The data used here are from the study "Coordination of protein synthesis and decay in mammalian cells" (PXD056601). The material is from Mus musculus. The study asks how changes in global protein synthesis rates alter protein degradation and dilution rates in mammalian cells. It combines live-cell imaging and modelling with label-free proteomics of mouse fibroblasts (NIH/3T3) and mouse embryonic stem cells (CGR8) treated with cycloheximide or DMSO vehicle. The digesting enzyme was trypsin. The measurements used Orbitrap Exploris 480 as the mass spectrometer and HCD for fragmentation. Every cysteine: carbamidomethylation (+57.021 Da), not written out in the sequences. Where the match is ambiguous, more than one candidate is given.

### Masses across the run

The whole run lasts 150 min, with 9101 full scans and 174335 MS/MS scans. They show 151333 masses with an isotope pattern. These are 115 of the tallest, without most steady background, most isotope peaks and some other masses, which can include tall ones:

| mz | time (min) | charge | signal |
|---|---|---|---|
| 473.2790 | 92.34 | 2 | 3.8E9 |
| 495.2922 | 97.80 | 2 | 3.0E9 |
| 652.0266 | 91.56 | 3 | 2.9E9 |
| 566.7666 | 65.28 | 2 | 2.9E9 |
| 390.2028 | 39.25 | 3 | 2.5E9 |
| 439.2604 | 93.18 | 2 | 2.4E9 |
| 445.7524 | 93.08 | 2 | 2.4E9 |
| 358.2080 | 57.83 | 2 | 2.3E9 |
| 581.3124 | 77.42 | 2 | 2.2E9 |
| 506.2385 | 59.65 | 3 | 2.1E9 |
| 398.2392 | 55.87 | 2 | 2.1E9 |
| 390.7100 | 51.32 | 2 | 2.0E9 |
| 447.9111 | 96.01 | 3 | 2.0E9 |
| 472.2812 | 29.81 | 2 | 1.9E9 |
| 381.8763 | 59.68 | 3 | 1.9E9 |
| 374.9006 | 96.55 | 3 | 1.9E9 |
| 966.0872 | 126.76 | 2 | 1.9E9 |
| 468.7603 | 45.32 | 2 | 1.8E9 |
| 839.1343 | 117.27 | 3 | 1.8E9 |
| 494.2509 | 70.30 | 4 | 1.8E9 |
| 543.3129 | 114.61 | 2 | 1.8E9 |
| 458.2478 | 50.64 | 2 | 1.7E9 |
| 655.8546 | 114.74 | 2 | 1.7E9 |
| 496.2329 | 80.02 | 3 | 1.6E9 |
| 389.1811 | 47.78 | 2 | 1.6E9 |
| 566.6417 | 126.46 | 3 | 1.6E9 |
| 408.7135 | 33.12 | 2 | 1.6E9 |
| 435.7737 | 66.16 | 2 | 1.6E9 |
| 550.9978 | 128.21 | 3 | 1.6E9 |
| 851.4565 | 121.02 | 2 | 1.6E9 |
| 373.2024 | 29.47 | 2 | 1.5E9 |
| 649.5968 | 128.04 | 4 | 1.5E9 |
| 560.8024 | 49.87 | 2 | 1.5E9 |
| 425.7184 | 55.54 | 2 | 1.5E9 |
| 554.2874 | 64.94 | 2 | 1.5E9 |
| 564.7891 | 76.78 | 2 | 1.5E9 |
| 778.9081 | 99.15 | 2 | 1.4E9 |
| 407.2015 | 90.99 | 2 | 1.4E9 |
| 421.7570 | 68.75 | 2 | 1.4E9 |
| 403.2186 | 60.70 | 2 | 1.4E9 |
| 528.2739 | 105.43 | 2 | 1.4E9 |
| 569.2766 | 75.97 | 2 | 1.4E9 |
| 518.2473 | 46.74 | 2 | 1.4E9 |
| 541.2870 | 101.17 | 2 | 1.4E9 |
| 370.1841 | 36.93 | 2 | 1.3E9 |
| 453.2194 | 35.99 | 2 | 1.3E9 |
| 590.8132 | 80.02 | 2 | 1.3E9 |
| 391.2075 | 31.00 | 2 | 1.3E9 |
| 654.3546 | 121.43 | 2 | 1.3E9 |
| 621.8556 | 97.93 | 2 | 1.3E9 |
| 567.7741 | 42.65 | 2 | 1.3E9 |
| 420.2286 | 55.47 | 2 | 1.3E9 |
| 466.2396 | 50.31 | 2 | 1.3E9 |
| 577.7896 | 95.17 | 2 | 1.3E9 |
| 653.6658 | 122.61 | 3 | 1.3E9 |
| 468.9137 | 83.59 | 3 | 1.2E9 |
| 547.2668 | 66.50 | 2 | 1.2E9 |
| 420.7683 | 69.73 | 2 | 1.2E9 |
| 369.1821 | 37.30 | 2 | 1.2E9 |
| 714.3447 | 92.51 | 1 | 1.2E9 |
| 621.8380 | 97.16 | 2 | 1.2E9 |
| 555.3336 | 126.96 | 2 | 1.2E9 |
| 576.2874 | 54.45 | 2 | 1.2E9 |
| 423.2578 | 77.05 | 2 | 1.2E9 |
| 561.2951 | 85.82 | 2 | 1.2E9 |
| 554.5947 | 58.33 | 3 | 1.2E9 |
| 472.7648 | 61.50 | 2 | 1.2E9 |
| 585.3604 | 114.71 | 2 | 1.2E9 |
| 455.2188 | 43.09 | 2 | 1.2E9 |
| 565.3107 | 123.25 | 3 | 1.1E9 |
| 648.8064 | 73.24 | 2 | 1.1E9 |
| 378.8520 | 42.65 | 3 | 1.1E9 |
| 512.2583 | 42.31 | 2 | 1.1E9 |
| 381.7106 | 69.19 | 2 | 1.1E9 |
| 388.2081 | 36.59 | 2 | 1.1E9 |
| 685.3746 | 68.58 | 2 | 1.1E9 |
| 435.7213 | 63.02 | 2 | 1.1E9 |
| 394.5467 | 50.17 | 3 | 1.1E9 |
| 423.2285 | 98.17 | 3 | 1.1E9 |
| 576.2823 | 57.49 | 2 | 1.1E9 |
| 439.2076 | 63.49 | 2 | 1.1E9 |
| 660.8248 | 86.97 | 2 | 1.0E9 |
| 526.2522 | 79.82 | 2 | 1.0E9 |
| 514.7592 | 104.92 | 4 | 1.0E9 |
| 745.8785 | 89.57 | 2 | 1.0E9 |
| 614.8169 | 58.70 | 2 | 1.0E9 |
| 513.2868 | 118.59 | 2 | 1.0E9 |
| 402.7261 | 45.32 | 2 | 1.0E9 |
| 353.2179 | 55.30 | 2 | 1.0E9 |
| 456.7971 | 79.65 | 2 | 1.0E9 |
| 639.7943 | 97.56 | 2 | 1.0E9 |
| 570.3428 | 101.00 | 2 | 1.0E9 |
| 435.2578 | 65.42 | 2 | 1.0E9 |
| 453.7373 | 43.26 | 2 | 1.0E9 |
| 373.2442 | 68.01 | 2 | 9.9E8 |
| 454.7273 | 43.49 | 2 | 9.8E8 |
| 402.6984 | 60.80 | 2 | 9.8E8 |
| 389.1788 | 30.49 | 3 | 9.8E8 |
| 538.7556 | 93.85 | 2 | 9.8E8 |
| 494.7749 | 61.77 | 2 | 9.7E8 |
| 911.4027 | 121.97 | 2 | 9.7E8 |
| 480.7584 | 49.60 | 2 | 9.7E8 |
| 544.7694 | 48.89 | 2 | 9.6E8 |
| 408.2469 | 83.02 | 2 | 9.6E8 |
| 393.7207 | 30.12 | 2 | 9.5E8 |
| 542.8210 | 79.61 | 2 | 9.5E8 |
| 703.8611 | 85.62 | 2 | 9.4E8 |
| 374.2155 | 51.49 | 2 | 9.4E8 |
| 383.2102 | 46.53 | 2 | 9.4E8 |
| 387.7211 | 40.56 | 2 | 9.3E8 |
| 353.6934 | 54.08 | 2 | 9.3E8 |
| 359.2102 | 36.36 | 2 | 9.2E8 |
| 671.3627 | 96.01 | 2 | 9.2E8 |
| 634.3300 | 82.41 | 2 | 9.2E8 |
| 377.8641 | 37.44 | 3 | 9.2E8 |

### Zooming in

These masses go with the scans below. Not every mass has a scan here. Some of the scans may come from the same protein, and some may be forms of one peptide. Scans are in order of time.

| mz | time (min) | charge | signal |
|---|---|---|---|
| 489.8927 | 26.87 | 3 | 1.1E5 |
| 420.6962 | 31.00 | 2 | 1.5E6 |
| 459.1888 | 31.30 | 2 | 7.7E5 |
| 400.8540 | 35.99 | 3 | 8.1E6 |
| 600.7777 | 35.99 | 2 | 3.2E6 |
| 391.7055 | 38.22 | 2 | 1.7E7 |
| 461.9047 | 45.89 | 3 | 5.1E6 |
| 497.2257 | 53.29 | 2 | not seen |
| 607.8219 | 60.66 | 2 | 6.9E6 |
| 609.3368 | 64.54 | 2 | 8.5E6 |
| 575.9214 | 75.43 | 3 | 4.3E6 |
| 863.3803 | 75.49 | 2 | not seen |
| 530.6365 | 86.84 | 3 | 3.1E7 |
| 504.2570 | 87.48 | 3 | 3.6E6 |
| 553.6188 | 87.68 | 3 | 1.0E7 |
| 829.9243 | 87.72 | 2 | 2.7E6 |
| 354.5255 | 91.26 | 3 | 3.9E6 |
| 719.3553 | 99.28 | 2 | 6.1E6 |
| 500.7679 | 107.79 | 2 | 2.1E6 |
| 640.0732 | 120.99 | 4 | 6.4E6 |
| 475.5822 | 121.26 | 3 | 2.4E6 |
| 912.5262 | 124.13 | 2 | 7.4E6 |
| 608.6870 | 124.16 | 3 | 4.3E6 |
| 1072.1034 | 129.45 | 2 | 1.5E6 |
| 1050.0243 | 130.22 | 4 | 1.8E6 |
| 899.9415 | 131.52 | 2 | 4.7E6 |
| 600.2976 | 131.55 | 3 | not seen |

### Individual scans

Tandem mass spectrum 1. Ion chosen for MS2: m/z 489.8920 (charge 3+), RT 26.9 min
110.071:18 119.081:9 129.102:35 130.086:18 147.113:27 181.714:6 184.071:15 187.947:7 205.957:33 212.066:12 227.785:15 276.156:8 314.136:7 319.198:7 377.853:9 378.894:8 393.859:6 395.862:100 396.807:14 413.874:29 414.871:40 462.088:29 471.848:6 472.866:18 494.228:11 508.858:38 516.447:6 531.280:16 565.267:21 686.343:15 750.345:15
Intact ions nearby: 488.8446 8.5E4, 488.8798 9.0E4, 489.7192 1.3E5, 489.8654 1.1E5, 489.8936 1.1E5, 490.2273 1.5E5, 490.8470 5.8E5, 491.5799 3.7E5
Call: unassigned

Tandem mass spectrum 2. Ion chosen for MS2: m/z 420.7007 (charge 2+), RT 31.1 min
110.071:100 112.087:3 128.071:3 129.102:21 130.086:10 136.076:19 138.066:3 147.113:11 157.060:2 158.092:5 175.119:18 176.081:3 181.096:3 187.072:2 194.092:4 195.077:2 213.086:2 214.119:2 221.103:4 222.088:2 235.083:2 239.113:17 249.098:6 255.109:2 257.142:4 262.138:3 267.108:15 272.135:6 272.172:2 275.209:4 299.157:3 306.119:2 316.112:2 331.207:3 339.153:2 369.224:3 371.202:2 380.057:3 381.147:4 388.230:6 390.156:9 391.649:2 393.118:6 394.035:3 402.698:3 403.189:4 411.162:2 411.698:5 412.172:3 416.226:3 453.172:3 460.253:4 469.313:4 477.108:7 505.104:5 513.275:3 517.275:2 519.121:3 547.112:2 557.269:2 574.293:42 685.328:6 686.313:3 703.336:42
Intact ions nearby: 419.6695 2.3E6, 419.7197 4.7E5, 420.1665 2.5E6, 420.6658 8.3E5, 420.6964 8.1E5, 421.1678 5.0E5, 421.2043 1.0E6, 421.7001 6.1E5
Call: HEGEVNR
Conf.: 0.99
Ion assignments: 175.119 (y1); 388.230 (y3); 517.275 (y4); 574.293 (y5); 703.336 (y6); 267.108 (b2); 453.172 (b4); 158.092 (y1-17); 272.135 (y2-17); 371.202 (y3-17); 557.269 (y5-17); 685.328 (y6-18); 686.313 (y6-17); 249.098 (b2-18); 306.119 (b3-18); 239.113 (a2); 411.698 (parent-18(2+)); 187.072 (int(EG)); 214.119 (int(VN)); 316.112 (int(EGE)); 110.071 (imm. H); 112.087 (imm. R-17)

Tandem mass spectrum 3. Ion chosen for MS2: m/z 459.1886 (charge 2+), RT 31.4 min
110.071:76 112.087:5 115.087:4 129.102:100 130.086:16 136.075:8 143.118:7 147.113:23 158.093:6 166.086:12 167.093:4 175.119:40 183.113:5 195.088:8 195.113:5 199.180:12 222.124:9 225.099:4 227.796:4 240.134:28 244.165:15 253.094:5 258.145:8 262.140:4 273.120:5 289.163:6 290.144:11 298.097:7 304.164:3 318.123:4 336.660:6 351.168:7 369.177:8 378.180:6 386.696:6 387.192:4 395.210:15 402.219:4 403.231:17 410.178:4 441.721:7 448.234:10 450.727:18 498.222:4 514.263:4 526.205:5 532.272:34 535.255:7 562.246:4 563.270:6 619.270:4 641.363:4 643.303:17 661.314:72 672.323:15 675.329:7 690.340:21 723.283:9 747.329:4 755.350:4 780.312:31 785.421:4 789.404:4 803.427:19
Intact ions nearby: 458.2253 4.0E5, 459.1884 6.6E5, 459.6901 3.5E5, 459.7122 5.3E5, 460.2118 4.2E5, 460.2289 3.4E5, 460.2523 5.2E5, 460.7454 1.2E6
Call: HGCDICR
Conf.: 0.99
Ion assignments: 175.119 (y1); 448.234 (y3); 780.312 (y6); 195.088 (b2); 158.093 (y1-17); 318.123 (y2-17); 167.093 (a2); 110.071 (imm. H); 112.087 (imm. R-17)

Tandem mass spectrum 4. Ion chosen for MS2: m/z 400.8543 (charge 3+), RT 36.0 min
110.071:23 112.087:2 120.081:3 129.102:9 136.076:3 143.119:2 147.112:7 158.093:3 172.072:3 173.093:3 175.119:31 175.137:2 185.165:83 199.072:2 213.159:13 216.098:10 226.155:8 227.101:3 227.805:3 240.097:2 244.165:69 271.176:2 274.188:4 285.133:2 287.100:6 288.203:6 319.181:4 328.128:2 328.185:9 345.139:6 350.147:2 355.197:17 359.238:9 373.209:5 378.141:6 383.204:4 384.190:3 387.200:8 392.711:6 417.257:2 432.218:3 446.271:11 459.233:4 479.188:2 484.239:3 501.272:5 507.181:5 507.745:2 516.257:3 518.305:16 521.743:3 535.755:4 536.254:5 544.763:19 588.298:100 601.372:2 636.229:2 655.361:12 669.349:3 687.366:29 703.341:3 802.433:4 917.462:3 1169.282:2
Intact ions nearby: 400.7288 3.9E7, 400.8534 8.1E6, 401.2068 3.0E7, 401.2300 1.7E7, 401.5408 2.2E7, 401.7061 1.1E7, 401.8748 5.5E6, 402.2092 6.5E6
Call: EEHEETSAIR
Conf.: 0.99
Ion assignments: 175.119 (y1); 288.203 (y2); 359.238 (y3); 446.271 (y4); 536.254 (y9(2+)); 378.141 (b6(2+)); 158.093 (y1-17); 271.176 (y2-17); 507.181 (b4-18); 636.229 (b5-18); 110.071 (imm. H); 112.087 (imm. R-17)
Apparently also in the isolation window: LGNDFHTNKR (3+), giving 417.257 (y3); 518.305 (y4); 655.361 (y5); 802.433 (y6)

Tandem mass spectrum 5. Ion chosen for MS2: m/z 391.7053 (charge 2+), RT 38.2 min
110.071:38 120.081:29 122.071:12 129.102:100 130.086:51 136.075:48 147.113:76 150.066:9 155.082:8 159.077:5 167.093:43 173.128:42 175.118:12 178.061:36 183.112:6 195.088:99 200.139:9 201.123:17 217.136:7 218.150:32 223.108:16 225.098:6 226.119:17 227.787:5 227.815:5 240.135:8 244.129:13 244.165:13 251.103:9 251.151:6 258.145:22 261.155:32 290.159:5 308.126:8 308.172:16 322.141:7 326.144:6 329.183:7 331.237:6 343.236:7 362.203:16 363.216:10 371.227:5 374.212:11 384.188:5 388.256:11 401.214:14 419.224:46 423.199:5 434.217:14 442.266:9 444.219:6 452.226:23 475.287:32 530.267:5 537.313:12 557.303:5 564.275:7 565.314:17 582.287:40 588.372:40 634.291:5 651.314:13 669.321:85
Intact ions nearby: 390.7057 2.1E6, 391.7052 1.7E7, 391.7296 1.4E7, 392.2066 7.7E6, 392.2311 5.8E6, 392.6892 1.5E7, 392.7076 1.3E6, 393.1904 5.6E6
Call: ISYGTNK
Conf.: 0.99
Ion assignments: 147.113 (y1); 261.155 (y2); 362.203 (y3); 419.224 (y4); 582.287 (y5); 669.321 (y6); 201.123 (b2); 129.102 (y1-18); 130.086 (y1-17); 244.129 (y2-17); 401.214 (y4-18); 564.275 (y5-18); 651.314 (y6-18); 183.112 (b2-18); 173.128 (a2); 308.126 (int(SYG)); 322.141 (int(YGT)); 136.075 (imm. Y)

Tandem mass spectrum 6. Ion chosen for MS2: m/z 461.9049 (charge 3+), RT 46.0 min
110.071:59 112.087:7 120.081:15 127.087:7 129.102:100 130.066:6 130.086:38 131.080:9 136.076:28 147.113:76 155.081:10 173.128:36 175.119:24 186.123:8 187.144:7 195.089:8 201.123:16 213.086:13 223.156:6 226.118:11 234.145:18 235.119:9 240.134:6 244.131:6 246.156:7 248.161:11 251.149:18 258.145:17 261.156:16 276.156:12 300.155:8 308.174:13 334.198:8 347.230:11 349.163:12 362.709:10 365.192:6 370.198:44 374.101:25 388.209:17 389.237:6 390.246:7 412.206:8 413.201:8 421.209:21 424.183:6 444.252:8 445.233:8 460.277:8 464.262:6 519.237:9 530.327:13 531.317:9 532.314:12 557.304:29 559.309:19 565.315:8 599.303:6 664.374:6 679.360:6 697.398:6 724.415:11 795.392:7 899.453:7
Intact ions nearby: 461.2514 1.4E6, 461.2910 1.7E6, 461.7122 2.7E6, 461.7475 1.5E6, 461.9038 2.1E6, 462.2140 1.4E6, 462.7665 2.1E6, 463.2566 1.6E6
Call: HLHPGGPEPDVTK
Conf.: 0.99
Ion assignments: 147.113 (y1); 248.161 (y2); 347.230 (y3); 559.309 (y5); 899.453 (y9); 251.149 (b2); 388.209 (b3); 599.303 (b6); 300.155 (b6(2+)); 413.201 (b8(2+)); 519.237 (b10(2+)); 129.102 (y1-18); 130.086 (y1-17); 444.252 (y4-18); 445.233 (y4-17); 370.198 (b3-18); 223.156 (a2); 349.163 (int(HPGG)); 110.071 (imm. H)

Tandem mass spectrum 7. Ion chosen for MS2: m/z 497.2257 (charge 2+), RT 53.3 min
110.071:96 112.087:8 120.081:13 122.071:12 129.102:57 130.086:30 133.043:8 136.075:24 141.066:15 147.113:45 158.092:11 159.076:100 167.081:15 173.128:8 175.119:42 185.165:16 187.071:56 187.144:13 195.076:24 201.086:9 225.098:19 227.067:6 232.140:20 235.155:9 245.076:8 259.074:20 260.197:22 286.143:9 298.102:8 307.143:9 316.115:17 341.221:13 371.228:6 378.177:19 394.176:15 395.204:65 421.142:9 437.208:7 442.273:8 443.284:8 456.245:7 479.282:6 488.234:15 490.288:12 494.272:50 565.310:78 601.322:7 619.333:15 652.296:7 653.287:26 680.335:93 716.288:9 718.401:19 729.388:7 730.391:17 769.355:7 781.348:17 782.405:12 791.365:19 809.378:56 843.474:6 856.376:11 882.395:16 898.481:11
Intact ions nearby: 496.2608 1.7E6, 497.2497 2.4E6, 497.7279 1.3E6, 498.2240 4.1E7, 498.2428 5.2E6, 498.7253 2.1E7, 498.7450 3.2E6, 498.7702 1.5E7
Call: HSLFDSCK
Conf.: 0.99
Ion assignments: 147.113 (y1); 307.143 (y2); 394.176 (y3); 769.355 (y6); 225.098 (b2); 129.102 (y1-18); 130.086 (y1-17); 110.071 (imm. H); 120.081 (imm. F); 133.043 (imm. C(cam))
Apparently also in the isolation window: DAEDAVYGR (2+), giving 175.119 (y1); 187.071 (b2); 232.140 (y2); 316.115 (b3); 395.204 (y3); 494.272 (y4); 565.310 (y5); 680.335 (y6); 809.378 (y7)

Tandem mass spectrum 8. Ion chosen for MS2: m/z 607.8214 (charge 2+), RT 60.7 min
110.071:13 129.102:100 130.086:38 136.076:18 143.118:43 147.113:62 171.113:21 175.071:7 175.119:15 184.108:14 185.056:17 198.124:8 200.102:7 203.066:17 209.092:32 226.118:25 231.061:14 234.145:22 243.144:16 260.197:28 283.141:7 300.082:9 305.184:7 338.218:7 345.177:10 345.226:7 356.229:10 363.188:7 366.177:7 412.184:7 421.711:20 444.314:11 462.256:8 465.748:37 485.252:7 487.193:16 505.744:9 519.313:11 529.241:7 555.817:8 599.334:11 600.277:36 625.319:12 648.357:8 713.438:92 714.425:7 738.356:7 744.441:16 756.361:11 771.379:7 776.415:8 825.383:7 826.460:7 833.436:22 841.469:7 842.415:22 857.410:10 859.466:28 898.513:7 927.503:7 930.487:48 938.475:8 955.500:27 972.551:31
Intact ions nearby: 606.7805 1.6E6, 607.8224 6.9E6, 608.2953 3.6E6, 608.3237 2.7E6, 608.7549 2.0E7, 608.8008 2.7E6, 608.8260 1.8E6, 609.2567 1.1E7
Call: GLNPGQETLASK
Conf.: 0.99
Ion assignments: 147.113 (y1); 234.145 (y2); 305.184 (y3); 519.313 (y5); 648.357 (y6); 776.415 (y7); 833.436 (y8); 930.487 (y9); 465.748 (y9(2+)); 171.113 (b2); 129.102 (y1-18); 130.086 (y1-17); 143.118 (a2); 283.141 (int(PGQ)); 412.184 (int(PGQE))

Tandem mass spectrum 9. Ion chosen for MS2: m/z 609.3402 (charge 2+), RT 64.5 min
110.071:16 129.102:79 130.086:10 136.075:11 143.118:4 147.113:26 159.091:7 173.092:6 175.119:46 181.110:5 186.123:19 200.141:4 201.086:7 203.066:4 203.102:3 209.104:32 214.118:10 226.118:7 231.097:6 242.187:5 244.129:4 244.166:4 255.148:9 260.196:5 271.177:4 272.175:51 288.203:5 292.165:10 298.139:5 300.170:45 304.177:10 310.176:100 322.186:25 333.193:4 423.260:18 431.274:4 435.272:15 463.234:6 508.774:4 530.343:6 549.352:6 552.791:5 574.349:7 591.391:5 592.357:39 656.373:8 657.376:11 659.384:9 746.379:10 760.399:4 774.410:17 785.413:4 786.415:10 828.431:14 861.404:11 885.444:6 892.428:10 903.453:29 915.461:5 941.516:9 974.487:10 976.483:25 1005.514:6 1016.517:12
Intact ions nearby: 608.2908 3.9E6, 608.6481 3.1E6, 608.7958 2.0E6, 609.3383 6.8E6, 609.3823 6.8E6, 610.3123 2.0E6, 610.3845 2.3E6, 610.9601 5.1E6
Call: LKSEIEEELK
Conf.: 0.90
Ion assignments: 147.113 (y1); 260.196 (y2); 976.483 (y8); 552.791 (y9(2+)); 242.187 (b2); 129.102 (y1-18); 130.086 (y1-17)

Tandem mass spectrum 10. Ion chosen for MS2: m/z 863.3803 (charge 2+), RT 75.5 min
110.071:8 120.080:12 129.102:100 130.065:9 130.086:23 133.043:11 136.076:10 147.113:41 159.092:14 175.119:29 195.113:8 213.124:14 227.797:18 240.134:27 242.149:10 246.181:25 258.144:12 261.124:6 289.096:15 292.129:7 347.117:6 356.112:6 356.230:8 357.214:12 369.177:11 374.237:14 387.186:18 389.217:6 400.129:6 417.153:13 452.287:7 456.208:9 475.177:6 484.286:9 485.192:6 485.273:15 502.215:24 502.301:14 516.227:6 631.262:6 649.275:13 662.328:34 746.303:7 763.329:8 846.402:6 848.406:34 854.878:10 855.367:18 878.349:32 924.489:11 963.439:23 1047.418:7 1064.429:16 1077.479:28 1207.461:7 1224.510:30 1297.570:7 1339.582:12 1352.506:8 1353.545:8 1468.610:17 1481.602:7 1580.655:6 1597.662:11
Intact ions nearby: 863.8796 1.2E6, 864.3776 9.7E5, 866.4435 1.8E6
Call: KEEDFNDWCQQVK
Conf.: 0.99
Ion assignments: 147.113 (y1); 246.181 (y2); 374.237 (y3); 502.301 (y4); 662.328 (y5); 848.406 (y6); 963.439 (y7); 1077.479 (y8); 1339.582 (y10); 1468.610 (y11); 1597.662 (y12); 258.144 (b2); 387.186 (b3); 502.215 (b4); 649.275 (b5); 763.329 (b6); 878.349 (b7); 1064.429 (b8); 1352.506 (b10); 129.102 (y1-18); 130.086 (y1-17); 356.230 (y3-18); 357.214 (y3-17); 484.286 (y4-18); 485.273 (y4-17); 240.134 (b2-18); 369.177 (b3-18); 485.192 (b4-17); 631.262 (b5-18); 746.303 (b6-17); 1047.418 (b8-17); 854.878 (parent-17(2+)); 289.096 (int(CQ)); 347.117 (int(WC)); 417.153 (int(CQQ)); 475.177 (int(WCQ)); 120.080 (imm. F); 133.043 (imm. C(cam)); 159.092 (imm. W)

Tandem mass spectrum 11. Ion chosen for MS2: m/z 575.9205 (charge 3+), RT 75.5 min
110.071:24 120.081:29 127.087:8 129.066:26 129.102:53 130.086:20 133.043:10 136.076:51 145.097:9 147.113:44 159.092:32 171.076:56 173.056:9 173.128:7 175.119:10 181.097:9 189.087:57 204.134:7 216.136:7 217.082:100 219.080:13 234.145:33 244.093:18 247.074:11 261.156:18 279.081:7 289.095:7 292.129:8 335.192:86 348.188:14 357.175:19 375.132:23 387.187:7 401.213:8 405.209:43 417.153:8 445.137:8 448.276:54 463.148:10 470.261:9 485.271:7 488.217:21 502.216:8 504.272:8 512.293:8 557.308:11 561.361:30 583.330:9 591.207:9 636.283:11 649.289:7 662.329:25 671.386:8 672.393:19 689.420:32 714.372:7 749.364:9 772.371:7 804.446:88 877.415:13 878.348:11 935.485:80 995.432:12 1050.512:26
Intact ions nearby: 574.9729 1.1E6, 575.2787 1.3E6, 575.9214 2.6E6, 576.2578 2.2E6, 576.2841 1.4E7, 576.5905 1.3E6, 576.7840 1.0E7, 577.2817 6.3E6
The same neutral mass as scan 10, in a different charge state and at about the same time. Recurring here: scan 10's b3, b4, b5, b7, y1 and y5.
Call: KEEDFNDWCQQVK
Conf.: 0.90
Ion assignments: 147.113 (y1); 662.329 (y5); 387.187 (b3); 502.216 (b4); 649.289 (b5); 878.348 (b7); 129.102 (y1-18); 130.086 (y1-17); 485.271 (y4-17); 120.081 (imm. F); 133.043 (imm. C(cam)); 159.092 (imm. W)
Apparently also in the isolation window: TDMDQIITSK (2+), giving 217.082 (b2); 234.145 (y2); 335.192 (y3); 448.276 (y4); 463.148 (b4); 561.361 (y5); 591.207 (b5); 689.420 (y6); 804.446 (y7); 935.485 (y8); 1050.512 (y9)

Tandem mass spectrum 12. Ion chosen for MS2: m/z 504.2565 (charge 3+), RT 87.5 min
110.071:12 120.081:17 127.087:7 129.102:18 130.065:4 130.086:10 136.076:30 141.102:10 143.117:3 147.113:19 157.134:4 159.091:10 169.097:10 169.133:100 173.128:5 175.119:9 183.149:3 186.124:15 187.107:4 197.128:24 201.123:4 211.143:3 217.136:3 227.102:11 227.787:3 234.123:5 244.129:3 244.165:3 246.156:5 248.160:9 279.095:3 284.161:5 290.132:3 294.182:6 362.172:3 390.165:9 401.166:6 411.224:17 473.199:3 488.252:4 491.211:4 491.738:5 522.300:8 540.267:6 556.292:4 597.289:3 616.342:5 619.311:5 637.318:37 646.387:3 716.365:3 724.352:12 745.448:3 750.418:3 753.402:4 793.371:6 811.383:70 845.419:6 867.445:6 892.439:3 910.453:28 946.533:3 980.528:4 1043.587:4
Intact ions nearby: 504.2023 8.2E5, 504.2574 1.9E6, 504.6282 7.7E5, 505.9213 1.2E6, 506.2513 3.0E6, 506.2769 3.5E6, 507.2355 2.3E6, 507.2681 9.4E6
Call: NVWMINHLQEAR
Conf.: 0.90
Ion assignments: 175.119 (y1); 246.156 (y2); 616.342 (y5); 753.402 (y6); 867.445 (y7); 980.528 (y8); 556.292 (y9(2+)); 186.124 (a2); 110.071 (imm. H); 159.091 (imm. W)

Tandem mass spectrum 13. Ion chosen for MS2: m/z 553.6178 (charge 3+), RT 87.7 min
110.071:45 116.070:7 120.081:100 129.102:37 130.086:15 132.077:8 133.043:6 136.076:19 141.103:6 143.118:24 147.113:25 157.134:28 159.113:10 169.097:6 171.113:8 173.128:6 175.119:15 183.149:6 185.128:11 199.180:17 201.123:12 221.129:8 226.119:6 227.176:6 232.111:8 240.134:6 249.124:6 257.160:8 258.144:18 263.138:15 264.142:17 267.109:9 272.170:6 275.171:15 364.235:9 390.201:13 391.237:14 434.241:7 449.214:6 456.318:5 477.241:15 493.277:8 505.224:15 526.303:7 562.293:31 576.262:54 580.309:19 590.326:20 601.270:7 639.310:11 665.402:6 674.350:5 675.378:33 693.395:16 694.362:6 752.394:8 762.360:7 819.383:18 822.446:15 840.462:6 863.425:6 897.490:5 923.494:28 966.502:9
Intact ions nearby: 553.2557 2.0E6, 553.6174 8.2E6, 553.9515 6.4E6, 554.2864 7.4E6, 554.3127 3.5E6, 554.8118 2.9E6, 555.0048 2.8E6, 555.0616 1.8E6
Call: LLHESLFGSVADDQK
Conf.: 0.99
Ion assignments: 147.113 (y1); 275.171 (y2); 390.201 (y3); 505.224 (y4); 576.262 (y5); 762.360 (y7); 819.383 (y8); 227.176 (b2); 364.235 (b3); 493.277 (b4); 580.309 (b5); 693.395 (b6); 840.462 (b7); 897.490 (b8); 129.102 (y1-18); 130.086 (y1-17); 257.160 (y2-18); 258.144 (y2-17); 639.310 (y12-18(2+)); 562.293 (b5-18); 675.378 (b6-18); 822.446 (b7-18); 966.502 (b9-18); 199.180 (a2); 665.402 (a6); 143.118 (int(VA-28)); 171.113 (int(VA)); 173.128 (int(SL-28)); 201.123 (int(SL)); 267.109 (int(HE)); 110.071 (imm. H); 120.081 (imm. F)

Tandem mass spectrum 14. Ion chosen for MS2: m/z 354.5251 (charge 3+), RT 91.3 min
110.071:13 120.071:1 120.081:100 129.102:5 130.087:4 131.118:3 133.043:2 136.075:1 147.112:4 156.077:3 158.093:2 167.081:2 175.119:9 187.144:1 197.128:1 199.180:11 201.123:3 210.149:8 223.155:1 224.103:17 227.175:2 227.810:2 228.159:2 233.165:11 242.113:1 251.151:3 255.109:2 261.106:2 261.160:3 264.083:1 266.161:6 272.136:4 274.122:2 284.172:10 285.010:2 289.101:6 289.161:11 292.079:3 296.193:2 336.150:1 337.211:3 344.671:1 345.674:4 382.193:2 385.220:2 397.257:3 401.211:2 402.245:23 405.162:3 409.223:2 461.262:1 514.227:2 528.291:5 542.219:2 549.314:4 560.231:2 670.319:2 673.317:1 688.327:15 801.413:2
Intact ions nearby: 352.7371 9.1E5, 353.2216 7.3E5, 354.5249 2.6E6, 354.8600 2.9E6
Call: FLICMLHK
Conf.: 0.99
Ion assignments: 147.112 (y1); 284.172 (y2); 397.257 (y3); 528.291 (y4); 688.327 (y5); 344.671 (y5(2+)); 801.413 (y6); 401.211 (y6(2+)); 261.160 (b2); 129.102 (y1-18); 130.087 (y1-17); 266.161 (y2-18); 336.150 (y5-17(2+)); 233.165 (a2); 199.180 (int(LI-28)); 223.155 (int(LH-28)); 227.175 (int(LI)); 251.151 (int(LH)); 264.083 (int(CM-28)); 274.122 (int(IC)); 292.079 (int(CM)); 382.193 (int(MLH)); 405.162 (int(ICM)); 542.219 (int(CMLH)); 110.071 (imm. H); 120.081 (imm. F); 133.043 (imm. C(cam))

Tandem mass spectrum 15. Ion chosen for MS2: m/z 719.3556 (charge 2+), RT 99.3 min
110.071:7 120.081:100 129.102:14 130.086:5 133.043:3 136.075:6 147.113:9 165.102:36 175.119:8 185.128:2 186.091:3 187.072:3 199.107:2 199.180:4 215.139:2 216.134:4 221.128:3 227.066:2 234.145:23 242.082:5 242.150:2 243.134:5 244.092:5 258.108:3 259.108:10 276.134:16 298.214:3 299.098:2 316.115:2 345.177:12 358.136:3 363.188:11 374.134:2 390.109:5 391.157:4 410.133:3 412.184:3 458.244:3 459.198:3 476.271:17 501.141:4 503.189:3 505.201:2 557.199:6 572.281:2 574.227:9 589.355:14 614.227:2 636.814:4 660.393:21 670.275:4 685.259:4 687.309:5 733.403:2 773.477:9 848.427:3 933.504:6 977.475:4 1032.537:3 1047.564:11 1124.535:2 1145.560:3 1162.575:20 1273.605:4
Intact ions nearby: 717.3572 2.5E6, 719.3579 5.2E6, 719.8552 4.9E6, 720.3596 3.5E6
Call: FQDNCLALLESK
Conf.: 0.99
Ion assignments: 147.113 (y1); 234.145 (y2); 363.188 (y3); 476.271 (y4); 589.355 (y5); 660.393 (y6); 773.477 (y7); 933.504 (y8); 1162.575 (y10); 276.134 (b2); 391.157 (b3); 505.201 (b4); 129.102 (y1-18); 130.086 (y1-17); 216.134 (y2-18); 345.177 (y3-18); 1145.560 (y10-17); 636.814 (y11-18(2+)); 259.108 (b2-17); 374.134 (b3-17); 185.128 (int(LA)); 215.139 (int(LE-28)); 243.134 (int(LE)); 244.092 (int(QD)); 298.214 (int(LAL)); 358.136 (int(QDN)); 390.109 (int(DNC)); 458.244 (int(CLAL)); 459.198 (int(NCLA)); 503.189 (int(DNCL)); 120.081 (imm. F); 133.043 (imm. C(cam))

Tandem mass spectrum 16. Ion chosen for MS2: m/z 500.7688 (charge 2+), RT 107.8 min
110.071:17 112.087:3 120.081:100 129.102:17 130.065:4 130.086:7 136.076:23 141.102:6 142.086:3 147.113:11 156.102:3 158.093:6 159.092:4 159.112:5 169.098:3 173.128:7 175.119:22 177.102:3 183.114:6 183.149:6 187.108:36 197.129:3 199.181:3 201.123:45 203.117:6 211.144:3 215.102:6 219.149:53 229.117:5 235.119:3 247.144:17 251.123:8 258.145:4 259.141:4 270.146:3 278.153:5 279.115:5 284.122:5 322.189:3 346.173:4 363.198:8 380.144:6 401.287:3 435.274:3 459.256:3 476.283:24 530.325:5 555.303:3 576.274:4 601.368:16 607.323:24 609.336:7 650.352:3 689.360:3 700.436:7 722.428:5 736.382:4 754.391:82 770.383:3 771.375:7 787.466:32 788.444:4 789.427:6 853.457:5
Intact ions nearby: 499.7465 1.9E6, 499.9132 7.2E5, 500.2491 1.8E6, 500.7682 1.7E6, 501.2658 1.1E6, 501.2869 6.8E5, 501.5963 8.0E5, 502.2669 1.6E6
Call: FVFMLSTR
Conf.: 0.99
Ion assignments: 175.119 (y1); 363.198 (y3); 476.283 (y4); 607.323 (y5); 754.391 (y6); 853.457 (y7); 247.144 (b2); 158.093 (y1-17); 259.141 (y2-17); 346.173 (y3-17); 459.256 (y4-17); 736.382 (y6-18); 219.149 (a2); 173.128 (int(LS-28)); 183.114 (int(LS-18)); 201.123 (int(LS)); 251.123 (int(FM-28)); 279.115 (int(FM)); 112.087 (imm. R-17); 120.081 (imm. F)

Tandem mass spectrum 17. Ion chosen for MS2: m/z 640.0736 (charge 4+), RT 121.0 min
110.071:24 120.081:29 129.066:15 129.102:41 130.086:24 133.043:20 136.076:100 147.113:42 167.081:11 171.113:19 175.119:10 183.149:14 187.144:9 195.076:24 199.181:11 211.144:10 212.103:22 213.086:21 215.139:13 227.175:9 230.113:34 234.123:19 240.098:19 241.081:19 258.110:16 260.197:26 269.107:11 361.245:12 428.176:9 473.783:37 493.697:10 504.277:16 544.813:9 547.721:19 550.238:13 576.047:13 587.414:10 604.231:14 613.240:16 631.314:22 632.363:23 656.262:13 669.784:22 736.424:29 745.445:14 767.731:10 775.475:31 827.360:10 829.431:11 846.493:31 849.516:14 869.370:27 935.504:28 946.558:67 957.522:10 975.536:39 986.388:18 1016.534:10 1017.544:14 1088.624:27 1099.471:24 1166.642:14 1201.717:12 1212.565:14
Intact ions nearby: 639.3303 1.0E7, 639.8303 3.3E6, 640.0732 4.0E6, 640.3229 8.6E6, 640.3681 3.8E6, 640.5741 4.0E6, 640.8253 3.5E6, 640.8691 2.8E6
Call: QEPTTDHTDSMLLLETLKDELK
Conf.: 0.90
Ion assignments: 147.113 (y1); 260.197 (y2); 632.363 (y5); 745.445 (y6); 846.493 (y7); 975.536 (y8); 1088.624 (y9); 544.813 (y9(2+)); 258.110 (b2); 129.102 (y1-18); 130.086 (y1-17); 957.522 (y8-18); 240.098 (b2-18); 241.081 (b2-17); 547.721 (b10-18(2+)); 613.240 (b11-18(2+)); 669.784 (b12-18(2+)); 230.113 (a2); 110.071 (imm. H)

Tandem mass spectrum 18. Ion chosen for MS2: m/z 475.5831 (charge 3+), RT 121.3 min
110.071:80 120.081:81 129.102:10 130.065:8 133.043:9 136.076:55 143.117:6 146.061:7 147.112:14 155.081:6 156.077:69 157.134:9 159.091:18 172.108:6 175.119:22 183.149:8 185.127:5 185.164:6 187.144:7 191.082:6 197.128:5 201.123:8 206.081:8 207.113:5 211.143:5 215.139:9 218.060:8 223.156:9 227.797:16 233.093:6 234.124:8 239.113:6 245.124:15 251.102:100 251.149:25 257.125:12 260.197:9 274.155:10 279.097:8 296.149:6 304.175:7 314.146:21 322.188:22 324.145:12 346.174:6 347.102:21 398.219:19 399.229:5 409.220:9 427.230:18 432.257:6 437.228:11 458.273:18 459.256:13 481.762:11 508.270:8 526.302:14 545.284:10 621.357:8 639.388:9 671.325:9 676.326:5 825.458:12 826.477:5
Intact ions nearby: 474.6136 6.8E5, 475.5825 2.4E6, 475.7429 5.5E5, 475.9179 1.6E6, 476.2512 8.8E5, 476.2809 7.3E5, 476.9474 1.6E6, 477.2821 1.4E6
Call: DYALHWLVLGTH
Conf.: 0.99
Ion assignments: 156.077 (y1); 257.125 (y2); 314.146 (y3); 427.230 (y4); 526.302 (y5); 639.388 (y6); 825.458 (y7); 481.762 (y8(2+)); 279.097 (b2); 239.113 (y2-18); 409.220 (y4-18); 251.102 (a2); 157.134 (int(AL-28)); 185.127 (int(AL)); 223.156 (int(LH-28)); 251.149 (int(LH)); 296.149 (int(HW-28)); 322.188 (int(ALH)); 324.145 (int(HW)); 437.228 (int(LHW)); 508.270 (int(ALHW)); 110.071 (imm. H); 136.076 (imm. Y); 159.091 (imm. W)

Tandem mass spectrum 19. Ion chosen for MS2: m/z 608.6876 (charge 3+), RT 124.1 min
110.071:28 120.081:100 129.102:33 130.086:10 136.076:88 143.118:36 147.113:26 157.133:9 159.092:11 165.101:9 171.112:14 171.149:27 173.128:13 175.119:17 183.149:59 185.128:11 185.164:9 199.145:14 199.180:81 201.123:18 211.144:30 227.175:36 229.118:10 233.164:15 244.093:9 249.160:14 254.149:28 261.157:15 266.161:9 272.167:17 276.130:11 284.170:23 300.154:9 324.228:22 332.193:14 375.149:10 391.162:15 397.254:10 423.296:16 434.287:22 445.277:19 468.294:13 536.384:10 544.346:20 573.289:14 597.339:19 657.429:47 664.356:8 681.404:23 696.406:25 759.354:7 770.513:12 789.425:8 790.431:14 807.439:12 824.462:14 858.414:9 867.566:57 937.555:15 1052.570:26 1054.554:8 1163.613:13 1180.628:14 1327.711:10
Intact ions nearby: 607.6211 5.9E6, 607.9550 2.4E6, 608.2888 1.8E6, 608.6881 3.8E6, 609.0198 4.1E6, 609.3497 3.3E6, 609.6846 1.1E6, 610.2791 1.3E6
Call: VVSSEALDGVPILVLANK
Conf.: 0.99
Ion assignments: 147.113 (y1); 261.157 (y2); 332.193 (y3); 445.277 (y4); 544.346 (y5); 657.429 (y6); 770.513 (y7); 867.566 (y8); 434.287 (y8(2+)); 199.145 (b2); 573.289 (b6); 858.414 (b9); 129.102 (y1-18); 130.086 (y1-17); 171.149 (a2); 254.149 (int(GVP)); 300.154 (int(ALD)); 324.228 (int(PIL)); 375.149 (int(SSEA)); 423.296 (int(VPIL)); 536.384 (int(PILVL))

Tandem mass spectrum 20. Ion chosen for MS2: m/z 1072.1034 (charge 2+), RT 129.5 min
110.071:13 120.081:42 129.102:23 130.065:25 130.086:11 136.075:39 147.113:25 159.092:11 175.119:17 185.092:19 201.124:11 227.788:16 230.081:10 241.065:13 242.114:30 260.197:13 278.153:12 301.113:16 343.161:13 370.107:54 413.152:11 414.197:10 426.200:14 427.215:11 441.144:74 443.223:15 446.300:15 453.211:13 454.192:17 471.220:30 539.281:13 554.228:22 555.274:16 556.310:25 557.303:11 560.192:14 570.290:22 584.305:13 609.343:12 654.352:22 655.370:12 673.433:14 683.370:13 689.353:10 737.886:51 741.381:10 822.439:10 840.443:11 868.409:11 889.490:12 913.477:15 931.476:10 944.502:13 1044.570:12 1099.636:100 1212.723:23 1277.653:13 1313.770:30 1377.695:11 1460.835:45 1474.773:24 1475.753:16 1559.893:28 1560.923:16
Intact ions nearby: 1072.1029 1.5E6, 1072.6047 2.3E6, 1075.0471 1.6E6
Call: LN[Deamidated]GQGLVFTLPLTDQVSVIK
Conf.: 0.95
Ion assignments: 147.113 (y1); 260.197 (y2); 446.300 (y4); 673.433 (y6); 889.490 (y8); 1099.636 (y10); 1212.723 (y11); 1313.770 (y12); 1460.835 (y13); 1559.893 (y14); 414.197 (b4); 471.220 (b5); 584.305 (b6); 683.370 (b7); 931.476 (b9); 1044.570 (b10); 129.102 (y1-18); 130.086 (y1-17); 453.211 (b5-18); 454.192 (b5-17); 913.477 (b9-18); 201.124 (a2); 443.223 (a5); 556.310 (a6); 301.113 (int(N[Deamidated]GQ)); 343.161 (int(DQV)); 427.215 (int(PLTD)); 555.274 (int(PLTDQ)); 120.081 (imm. F)

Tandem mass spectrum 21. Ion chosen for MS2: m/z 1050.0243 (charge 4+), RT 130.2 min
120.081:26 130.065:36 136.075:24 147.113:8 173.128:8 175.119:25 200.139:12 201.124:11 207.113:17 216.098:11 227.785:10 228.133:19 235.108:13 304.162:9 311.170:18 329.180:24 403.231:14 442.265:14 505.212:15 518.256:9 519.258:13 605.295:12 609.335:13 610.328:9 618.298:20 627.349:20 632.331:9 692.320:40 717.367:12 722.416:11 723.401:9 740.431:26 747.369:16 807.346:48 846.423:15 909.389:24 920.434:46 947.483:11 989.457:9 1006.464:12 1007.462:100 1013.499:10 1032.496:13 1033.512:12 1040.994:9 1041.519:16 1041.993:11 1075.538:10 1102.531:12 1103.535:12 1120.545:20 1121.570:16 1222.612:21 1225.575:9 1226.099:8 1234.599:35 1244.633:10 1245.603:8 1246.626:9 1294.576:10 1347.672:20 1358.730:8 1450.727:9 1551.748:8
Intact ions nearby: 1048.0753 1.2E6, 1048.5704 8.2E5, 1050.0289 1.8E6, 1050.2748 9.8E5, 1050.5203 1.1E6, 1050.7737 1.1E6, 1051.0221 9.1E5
Call: LSQLGGALPMFELVEQQPSHLACQDVLNLSLDSSDVER at M+1
Conf.: 0.85
Ion assignments: 175.119 (y1); 304.162 (y2); 403.231 (y3); 518.256 (y4); 605.295 (y5); 692.320 (y6); 807.346 (y7); 920.434 (y8); 1007.462 (y9); 1120.545 (y10); 1234.599 (y11); 1347.672 (y12); 201.124 (b2); 329.180 (b3); 442.265 (b4); 627.349 (b7); 740.431 (b8); 1244.633 (b12); 989.457 (y9-18); 1102.531 (y10-18); 311.170 (b3-18); 609.335 (b7-18); 722.416 (b8-18); 723.401 (b8-17); 1245.603 (b23-17(2+)); 173.128 (a2); 200.139 (int(LN-28)); 216.098 (int(SQ)); 228.133 (int(LN)); 505.212 (int(PMFE)); 618.298 (int(PMFEL)); 717.367 (int(PMFELV)); 120.081 (imm. F); 519.258 (y4+i); 1103.535 (y10-18+i)

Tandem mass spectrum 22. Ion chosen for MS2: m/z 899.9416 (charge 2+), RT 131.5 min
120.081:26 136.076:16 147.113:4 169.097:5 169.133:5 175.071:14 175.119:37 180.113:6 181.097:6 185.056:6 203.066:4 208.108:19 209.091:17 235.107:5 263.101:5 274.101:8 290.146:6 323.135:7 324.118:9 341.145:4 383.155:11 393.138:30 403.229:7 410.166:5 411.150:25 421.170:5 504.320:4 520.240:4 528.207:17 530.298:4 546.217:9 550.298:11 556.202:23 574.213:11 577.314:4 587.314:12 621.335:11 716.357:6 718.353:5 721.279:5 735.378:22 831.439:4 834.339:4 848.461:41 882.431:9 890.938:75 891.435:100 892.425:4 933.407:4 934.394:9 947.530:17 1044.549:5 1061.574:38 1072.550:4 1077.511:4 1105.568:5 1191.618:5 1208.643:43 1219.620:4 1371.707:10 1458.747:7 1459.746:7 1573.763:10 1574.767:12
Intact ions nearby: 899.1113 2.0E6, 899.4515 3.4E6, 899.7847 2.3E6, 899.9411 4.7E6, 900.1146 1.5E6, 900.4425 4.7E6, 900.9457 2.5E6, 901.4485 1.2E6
Call: QPDSYFNVLNAFLDR
Conf.: 0.99
Ion assignments: 175.119 (y1); 290.146 (y2); 403.229 (y3); 550.298 (y4); 621.335 (y5); 735.378 (y6); 848.461 (y7); 947.530 (y8); 1061.574 (y9); 1208.643 (y10); 1371.707 (y11); 1458.747 (y12); 1573.763 (y13); 341.145 (b3); 718.353 (y6-17); 831.439 (y7-17); 1044.549 (y9-17); 1191.618 (y10-17); 208.108 (b2-18); 209.091 (b2-17); 323.135 (b3-18); 324.118 (b3-17); 410.166 (b4-18); 411.150 (b4-17); 574.213 (b5-17); 721.279 (b6-17); 834.339 (b7-18); 933.407 (b8-18); 934.394 (b8-17); 890.938 (parent-18(2+)); 891.435 (parent-17(2+)); 175.071 (int(DS-28)); 185.056 (int(DS-18)); 203.066 (int(DS)); 120.081 (imm. F); 136.076 (imm. Y); 1459.746 (y12+i); 1574.767 (y13+i)
Apparently also in the isolation window: SADFVVEAIGDDVGTLGFSVEGPSQAK (3+), giving 147.113 (y1); 274.101 (b3); 421.170 (b4); 520.240 (b5); 587.314 (y6); 716.357 (y7)

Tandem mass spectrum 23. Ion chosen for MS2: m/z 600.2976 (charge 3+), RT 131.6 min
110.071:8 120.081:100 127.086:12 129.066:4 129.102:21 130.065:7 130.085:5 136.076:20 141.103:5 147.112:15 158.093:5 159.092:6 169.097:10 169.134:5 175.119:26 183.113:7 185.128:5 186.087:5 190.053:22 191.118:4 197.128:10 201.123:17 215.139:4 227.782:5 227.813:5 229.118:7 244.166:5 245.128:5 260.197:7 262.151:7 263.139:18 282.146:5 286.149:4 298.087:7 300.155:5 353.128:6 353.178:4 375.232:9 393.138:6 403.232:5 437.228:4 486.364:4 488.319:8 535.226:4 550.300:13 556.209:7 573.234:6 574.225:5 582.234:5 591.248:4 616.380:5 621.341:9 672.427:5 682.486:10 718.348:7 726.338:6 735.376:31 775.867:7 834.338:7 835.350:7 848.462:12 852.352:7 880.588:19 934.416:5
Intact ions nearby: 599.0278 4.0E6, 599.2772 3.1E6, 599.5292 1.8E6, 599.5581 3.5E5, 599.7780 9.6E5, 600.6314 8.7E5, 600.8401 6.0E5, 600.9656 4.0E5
The same neutral mass as scan 22, at another charge and at about the same time. Recurring here: that scan's y1, y3, y4, y5, y6 and y7.
Call: QPDSYFNVLNAFLDR
Conf.: 0.99
Ion assignments: 175.119 (y1); 403.232 (y3); 550.300 (y4); 621.341 (y5); 735.376 (y6); 848.462 (y7); 591.248 (b5); 852.352 (b7); 158.093 (y1-17); 718.348 (y6-17); 573.234 (b5-18); 574.225 (b5-17); 834.338 (b7-18); 186.087 (int(NA)); 201.123 (int(LD-28)); 229.118 (int(LD)); 120.081 (imm. F); 136.076 (imm. Y)

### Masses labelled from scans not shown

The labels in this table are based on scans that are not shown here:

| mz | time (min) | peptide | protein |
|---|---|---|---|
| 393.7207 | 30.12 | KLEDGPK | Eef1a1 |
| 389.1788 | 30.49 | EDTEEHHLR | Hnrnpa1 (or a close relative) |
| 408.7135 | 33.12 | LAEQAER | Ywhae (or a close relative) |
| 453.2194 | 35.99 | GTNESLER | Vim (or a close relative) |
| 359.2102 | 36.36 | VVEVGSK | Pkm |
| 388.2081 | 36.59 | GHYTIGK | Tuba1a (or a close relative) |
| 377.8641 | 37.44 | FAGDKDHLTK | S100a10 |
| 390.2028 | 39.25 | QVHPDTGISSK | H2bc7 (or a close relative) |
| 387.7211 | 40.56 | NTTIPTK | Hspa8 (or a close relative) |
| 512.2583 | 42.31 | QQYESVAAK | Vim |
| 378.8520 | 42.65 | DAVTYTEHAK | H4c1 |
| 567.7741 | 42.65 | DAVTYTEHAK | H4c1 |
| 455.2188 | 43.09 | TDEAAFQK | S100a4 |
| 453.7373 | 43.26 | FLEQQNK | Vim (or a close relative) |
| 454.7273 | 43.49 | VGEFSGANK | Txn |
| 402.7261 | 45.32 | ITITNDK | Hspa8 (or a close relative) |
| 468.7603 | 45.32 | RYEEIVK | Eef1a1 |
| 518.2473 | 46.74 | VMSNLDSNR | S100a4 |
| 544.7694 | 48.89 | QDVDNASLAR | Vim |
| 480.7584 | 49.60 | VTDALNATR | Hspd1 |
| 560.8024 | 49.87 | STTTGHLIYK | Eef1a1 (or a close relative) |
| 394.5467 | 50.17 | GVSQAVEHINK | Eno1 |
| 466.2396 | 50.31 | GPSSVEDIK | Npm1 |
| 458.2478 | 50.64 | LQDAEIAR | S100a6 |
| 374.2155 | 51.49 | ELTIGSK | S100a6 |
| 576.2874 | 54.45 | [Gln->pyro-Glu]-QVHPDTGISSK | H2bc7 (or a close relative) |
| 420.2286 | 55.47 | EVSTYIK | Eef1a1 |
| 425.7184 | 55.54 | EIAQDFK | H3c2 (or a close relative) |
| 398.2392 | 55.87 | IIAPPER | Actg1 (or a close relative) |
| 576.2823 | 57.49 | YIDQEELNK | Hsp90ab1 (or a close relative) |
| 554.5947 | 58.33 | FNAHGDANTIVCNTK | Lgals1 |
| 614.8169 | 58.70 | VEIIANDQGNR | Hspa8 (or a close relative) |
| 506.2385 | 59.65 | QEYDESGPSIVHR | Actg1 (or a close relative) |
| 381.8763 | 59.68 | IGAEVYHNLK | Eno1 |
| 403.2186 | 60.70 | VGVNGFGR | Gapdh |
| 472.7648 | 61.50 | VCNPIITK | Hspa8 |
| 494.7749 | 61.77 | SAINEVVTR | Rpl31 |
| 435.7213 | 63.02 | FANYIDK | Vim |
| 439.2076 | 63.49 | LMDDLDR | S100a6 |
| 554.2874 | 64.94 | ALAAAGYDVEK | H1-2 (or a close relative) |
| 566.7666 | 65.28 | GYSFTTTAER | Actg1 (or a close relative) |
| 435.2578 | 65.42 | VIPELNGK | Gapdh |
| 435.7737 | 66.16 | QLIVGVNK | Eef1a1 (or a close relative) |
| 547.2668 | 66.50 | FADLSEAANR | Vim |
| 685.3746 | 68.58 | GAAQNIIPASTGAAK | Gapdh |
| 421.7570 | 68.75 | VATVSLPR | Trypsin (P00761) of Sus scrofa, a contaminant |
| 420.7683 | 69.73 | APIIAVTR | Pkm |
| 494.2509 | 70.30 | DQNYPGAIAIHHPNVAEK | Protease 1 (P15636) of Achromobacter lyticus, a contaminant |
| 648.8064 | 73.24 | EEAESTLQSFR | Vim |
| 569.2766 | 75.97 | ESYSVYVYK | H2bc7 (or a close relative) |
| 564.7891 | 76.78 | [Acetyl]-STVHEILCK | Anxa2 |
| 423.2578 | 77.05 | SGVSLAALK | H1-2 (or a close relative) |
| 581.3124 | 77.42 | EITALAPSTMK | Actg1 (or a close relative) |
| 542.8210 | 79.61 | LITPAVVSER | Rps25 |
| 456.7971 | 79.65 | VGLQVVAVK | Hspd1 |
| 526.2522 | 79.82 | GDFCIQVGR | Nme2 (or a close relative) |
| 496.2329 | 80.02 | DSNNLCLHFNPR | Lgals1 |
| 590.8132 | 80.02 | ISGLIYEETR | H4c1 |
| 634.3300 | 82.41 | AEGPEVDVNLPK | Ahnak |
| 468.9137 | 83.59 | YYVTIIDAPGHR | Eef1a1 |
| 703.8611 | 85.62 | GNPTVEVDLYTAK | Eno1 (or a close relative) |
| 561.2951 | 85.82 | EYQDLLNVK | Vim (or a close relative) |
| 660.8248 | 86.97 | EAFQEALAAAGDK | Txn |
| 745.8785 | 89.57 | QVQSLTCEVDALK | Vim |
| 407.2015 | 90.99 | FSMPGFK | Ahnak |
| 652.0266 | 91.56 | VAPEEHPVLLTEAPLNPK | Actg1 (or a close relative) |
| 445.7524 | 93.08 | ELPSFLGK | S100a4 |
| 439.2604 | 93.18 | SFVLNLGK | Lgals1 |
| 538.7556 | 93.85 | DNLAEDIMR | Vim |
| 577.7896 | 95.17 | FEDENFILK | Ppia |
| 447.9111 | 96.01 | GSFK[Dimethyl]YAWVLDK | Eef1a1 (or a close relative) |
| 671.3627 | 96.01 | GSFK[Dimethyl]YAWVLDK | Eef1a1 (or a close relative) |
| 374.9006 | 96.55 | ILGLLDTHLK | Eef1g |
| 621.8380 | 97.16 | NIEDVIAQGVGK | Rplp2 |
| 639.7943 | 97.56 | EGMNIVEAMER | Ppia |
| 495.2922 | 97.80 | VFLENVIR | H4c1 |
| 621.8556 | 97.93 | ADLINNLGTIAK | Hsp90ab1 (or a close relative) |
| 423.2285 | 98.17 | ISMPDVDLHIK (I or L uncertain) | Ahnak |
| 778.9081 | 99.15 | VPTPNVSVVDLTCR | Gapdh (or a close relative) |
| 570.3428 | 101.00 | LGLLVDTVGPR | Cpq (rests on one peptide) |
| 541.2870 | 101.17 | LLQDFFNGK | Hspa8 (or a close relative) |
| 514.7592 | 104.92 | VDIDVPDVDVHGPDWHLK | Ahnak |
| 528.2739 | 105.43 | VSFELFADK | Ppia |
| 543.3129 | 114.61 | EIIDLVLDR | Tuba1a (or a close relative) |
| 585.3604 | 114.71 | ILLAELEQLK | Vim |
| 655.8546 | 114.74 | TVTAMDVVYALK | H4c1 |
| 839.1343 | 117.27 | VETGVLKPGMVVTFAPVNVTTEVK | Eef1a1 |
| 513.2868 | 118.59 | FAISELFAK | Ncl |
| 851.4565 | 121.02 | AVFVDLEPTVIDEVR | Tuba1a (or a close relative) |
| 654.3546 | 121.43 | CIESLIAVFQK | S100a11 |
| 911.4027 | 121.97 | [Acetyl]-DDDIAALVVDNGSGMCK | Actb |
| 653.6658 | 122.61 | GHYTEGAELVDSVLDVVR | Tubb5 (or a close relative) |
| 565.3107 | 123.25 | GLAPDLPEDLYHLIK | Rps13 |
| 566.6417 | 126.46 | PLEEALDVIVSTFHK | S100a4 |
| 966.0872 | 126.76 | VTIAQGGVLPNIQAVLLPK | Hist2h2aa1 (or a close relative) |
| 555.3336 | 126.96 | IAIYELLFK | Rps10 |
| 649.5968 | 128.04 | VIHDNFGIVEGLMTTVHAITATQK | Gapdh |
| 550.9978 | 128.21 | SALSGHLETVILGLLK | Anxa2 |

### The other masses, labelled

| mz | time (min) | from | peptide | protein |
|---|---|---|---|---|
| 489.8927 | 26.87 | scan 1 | unassigned | - |
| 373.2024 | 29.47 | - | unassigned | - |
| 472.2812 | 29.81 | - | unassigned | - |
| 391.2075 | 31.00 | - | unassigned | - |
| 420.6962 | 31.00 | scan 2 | HEGEVNR | Rbbp7 (or a close relative) |
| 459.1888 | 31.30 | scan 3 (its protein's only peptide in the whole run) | HGCDICR | Crim1 (rests on one peptide) |
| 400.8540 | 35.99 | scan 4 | EEHEETSAIR | Sec24d |
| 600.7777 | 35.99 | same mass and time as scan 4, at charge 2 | EEHEETSAIR | Sec24d |
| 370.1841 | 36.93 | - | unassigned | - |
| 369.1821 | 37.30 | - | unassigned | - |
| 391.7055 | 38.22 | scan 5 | ISYGTNK | Smarca5 |
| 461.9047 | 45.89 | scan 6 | HLHPGGPEPDVTK | Knstrn |
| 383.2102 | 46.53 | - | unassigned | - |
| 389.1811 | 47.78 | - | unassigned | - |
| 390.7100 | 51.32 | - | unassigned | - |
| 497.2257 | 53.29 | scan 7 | HSLFDSCK | Slc15a4 |
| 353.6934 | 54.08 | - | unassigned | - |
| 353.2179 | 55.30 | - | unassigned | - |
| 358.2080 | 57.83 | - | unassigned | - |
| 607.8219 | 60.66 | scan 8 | GLNPGQETLASK | Knstrn |
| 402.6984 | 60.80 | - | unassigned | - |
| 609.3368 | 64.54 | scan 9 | LKSEIEEELK | Bcl2l13 |
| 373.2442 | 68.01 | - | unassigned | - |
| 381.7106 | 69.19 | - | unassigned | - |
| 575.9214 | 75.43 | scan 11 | KEEDFNDWCQQVK | a variant or close relative of Atg4b |
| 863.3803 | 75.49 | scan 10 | KEEDFNDWCQQVK | a variant or close relative of Atg4b |
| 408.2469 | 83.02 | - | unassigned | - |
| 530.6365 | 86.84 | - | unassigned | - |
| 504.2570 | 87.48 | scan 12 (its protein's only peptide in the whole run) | NVWMINHLQEAR | Zdhhc17 (rests on one peptide) |
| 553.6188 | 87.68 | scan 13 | LLHESLFGSVADDQK | Rbbp7 (or a close relative) |
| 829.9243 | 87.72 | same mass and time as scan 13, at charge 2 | LLHESLFGSVADDQK | Rbbp7 (or a close relative) |
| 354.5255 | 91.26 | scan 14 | FLICMLHK | Smarca5 (or a close relative) |
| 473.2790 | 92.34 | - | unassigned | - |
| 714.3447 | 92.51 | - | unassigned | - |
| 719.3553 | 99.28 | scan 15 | FQDNCLALLESK | Knstrn |
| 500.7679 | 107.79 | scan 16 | FVFMLSTR | Smarca5 |
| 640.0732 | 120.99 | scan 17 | QEPTTDHTDSMLLLETLKDELK | Knstrn |
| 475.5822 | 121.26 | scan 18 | DYALHWLVLGTH | Rbbp7 |
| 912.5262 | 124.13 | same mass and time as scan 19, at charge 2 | VVSSEALDGVPILVLANK | Arfrp1 |
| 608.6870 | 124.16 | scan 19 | VVSSEALDGVPILVLANK | Arfrp1 |
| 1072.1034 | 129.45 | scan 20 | LN[Deamidated]GQGLVFTLPLTDQVSVIK | Sf3a1 |
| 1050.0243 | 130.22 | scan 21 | LSQLGGALPMFELVEQQPSHLACQDVLNLSLDSSDVER at M+1 | Atg4b |
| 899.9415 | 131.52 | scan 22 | QPDSYFNVLNAFLDR | Atg4b |
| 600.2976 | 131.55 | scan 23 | QPDSYFNVLNAFLDR | Atg4b |

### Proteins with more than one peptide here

- Scans 2, 13 and 18: 3 peptides of Histone-binding protein RBBP7 (Rbbp7, Q60973). These scans cover residues 59-70, 122-128 and 236-250 of its 425 residues. 2 of the peptides could also come from a close relative.
- Scans 5, 14 and 16: 3 peptides of SWI/SNF-related matrix-associated actin-dependent regulator of chromatin subfamily A member 5 (Smarca5, Q91ZW3). These scans cover residues 552-559, 936-942 and 953-960 of its 1051 residues. 1 of the peptides could also come from a close relative.
- Scans 6, 8, 15 and 17: 4 peptides of Small kinetochore-associated protein (Knstrn, Q9D9Z1). These scans cover residues 122-134 and 210-255 of its 312 residues.
- Scans 10, 11, 21, 22 and 23: 3 peptides of Cysteine protease ATG4B (Atg4b, Q8BGE6) or of its close relatives.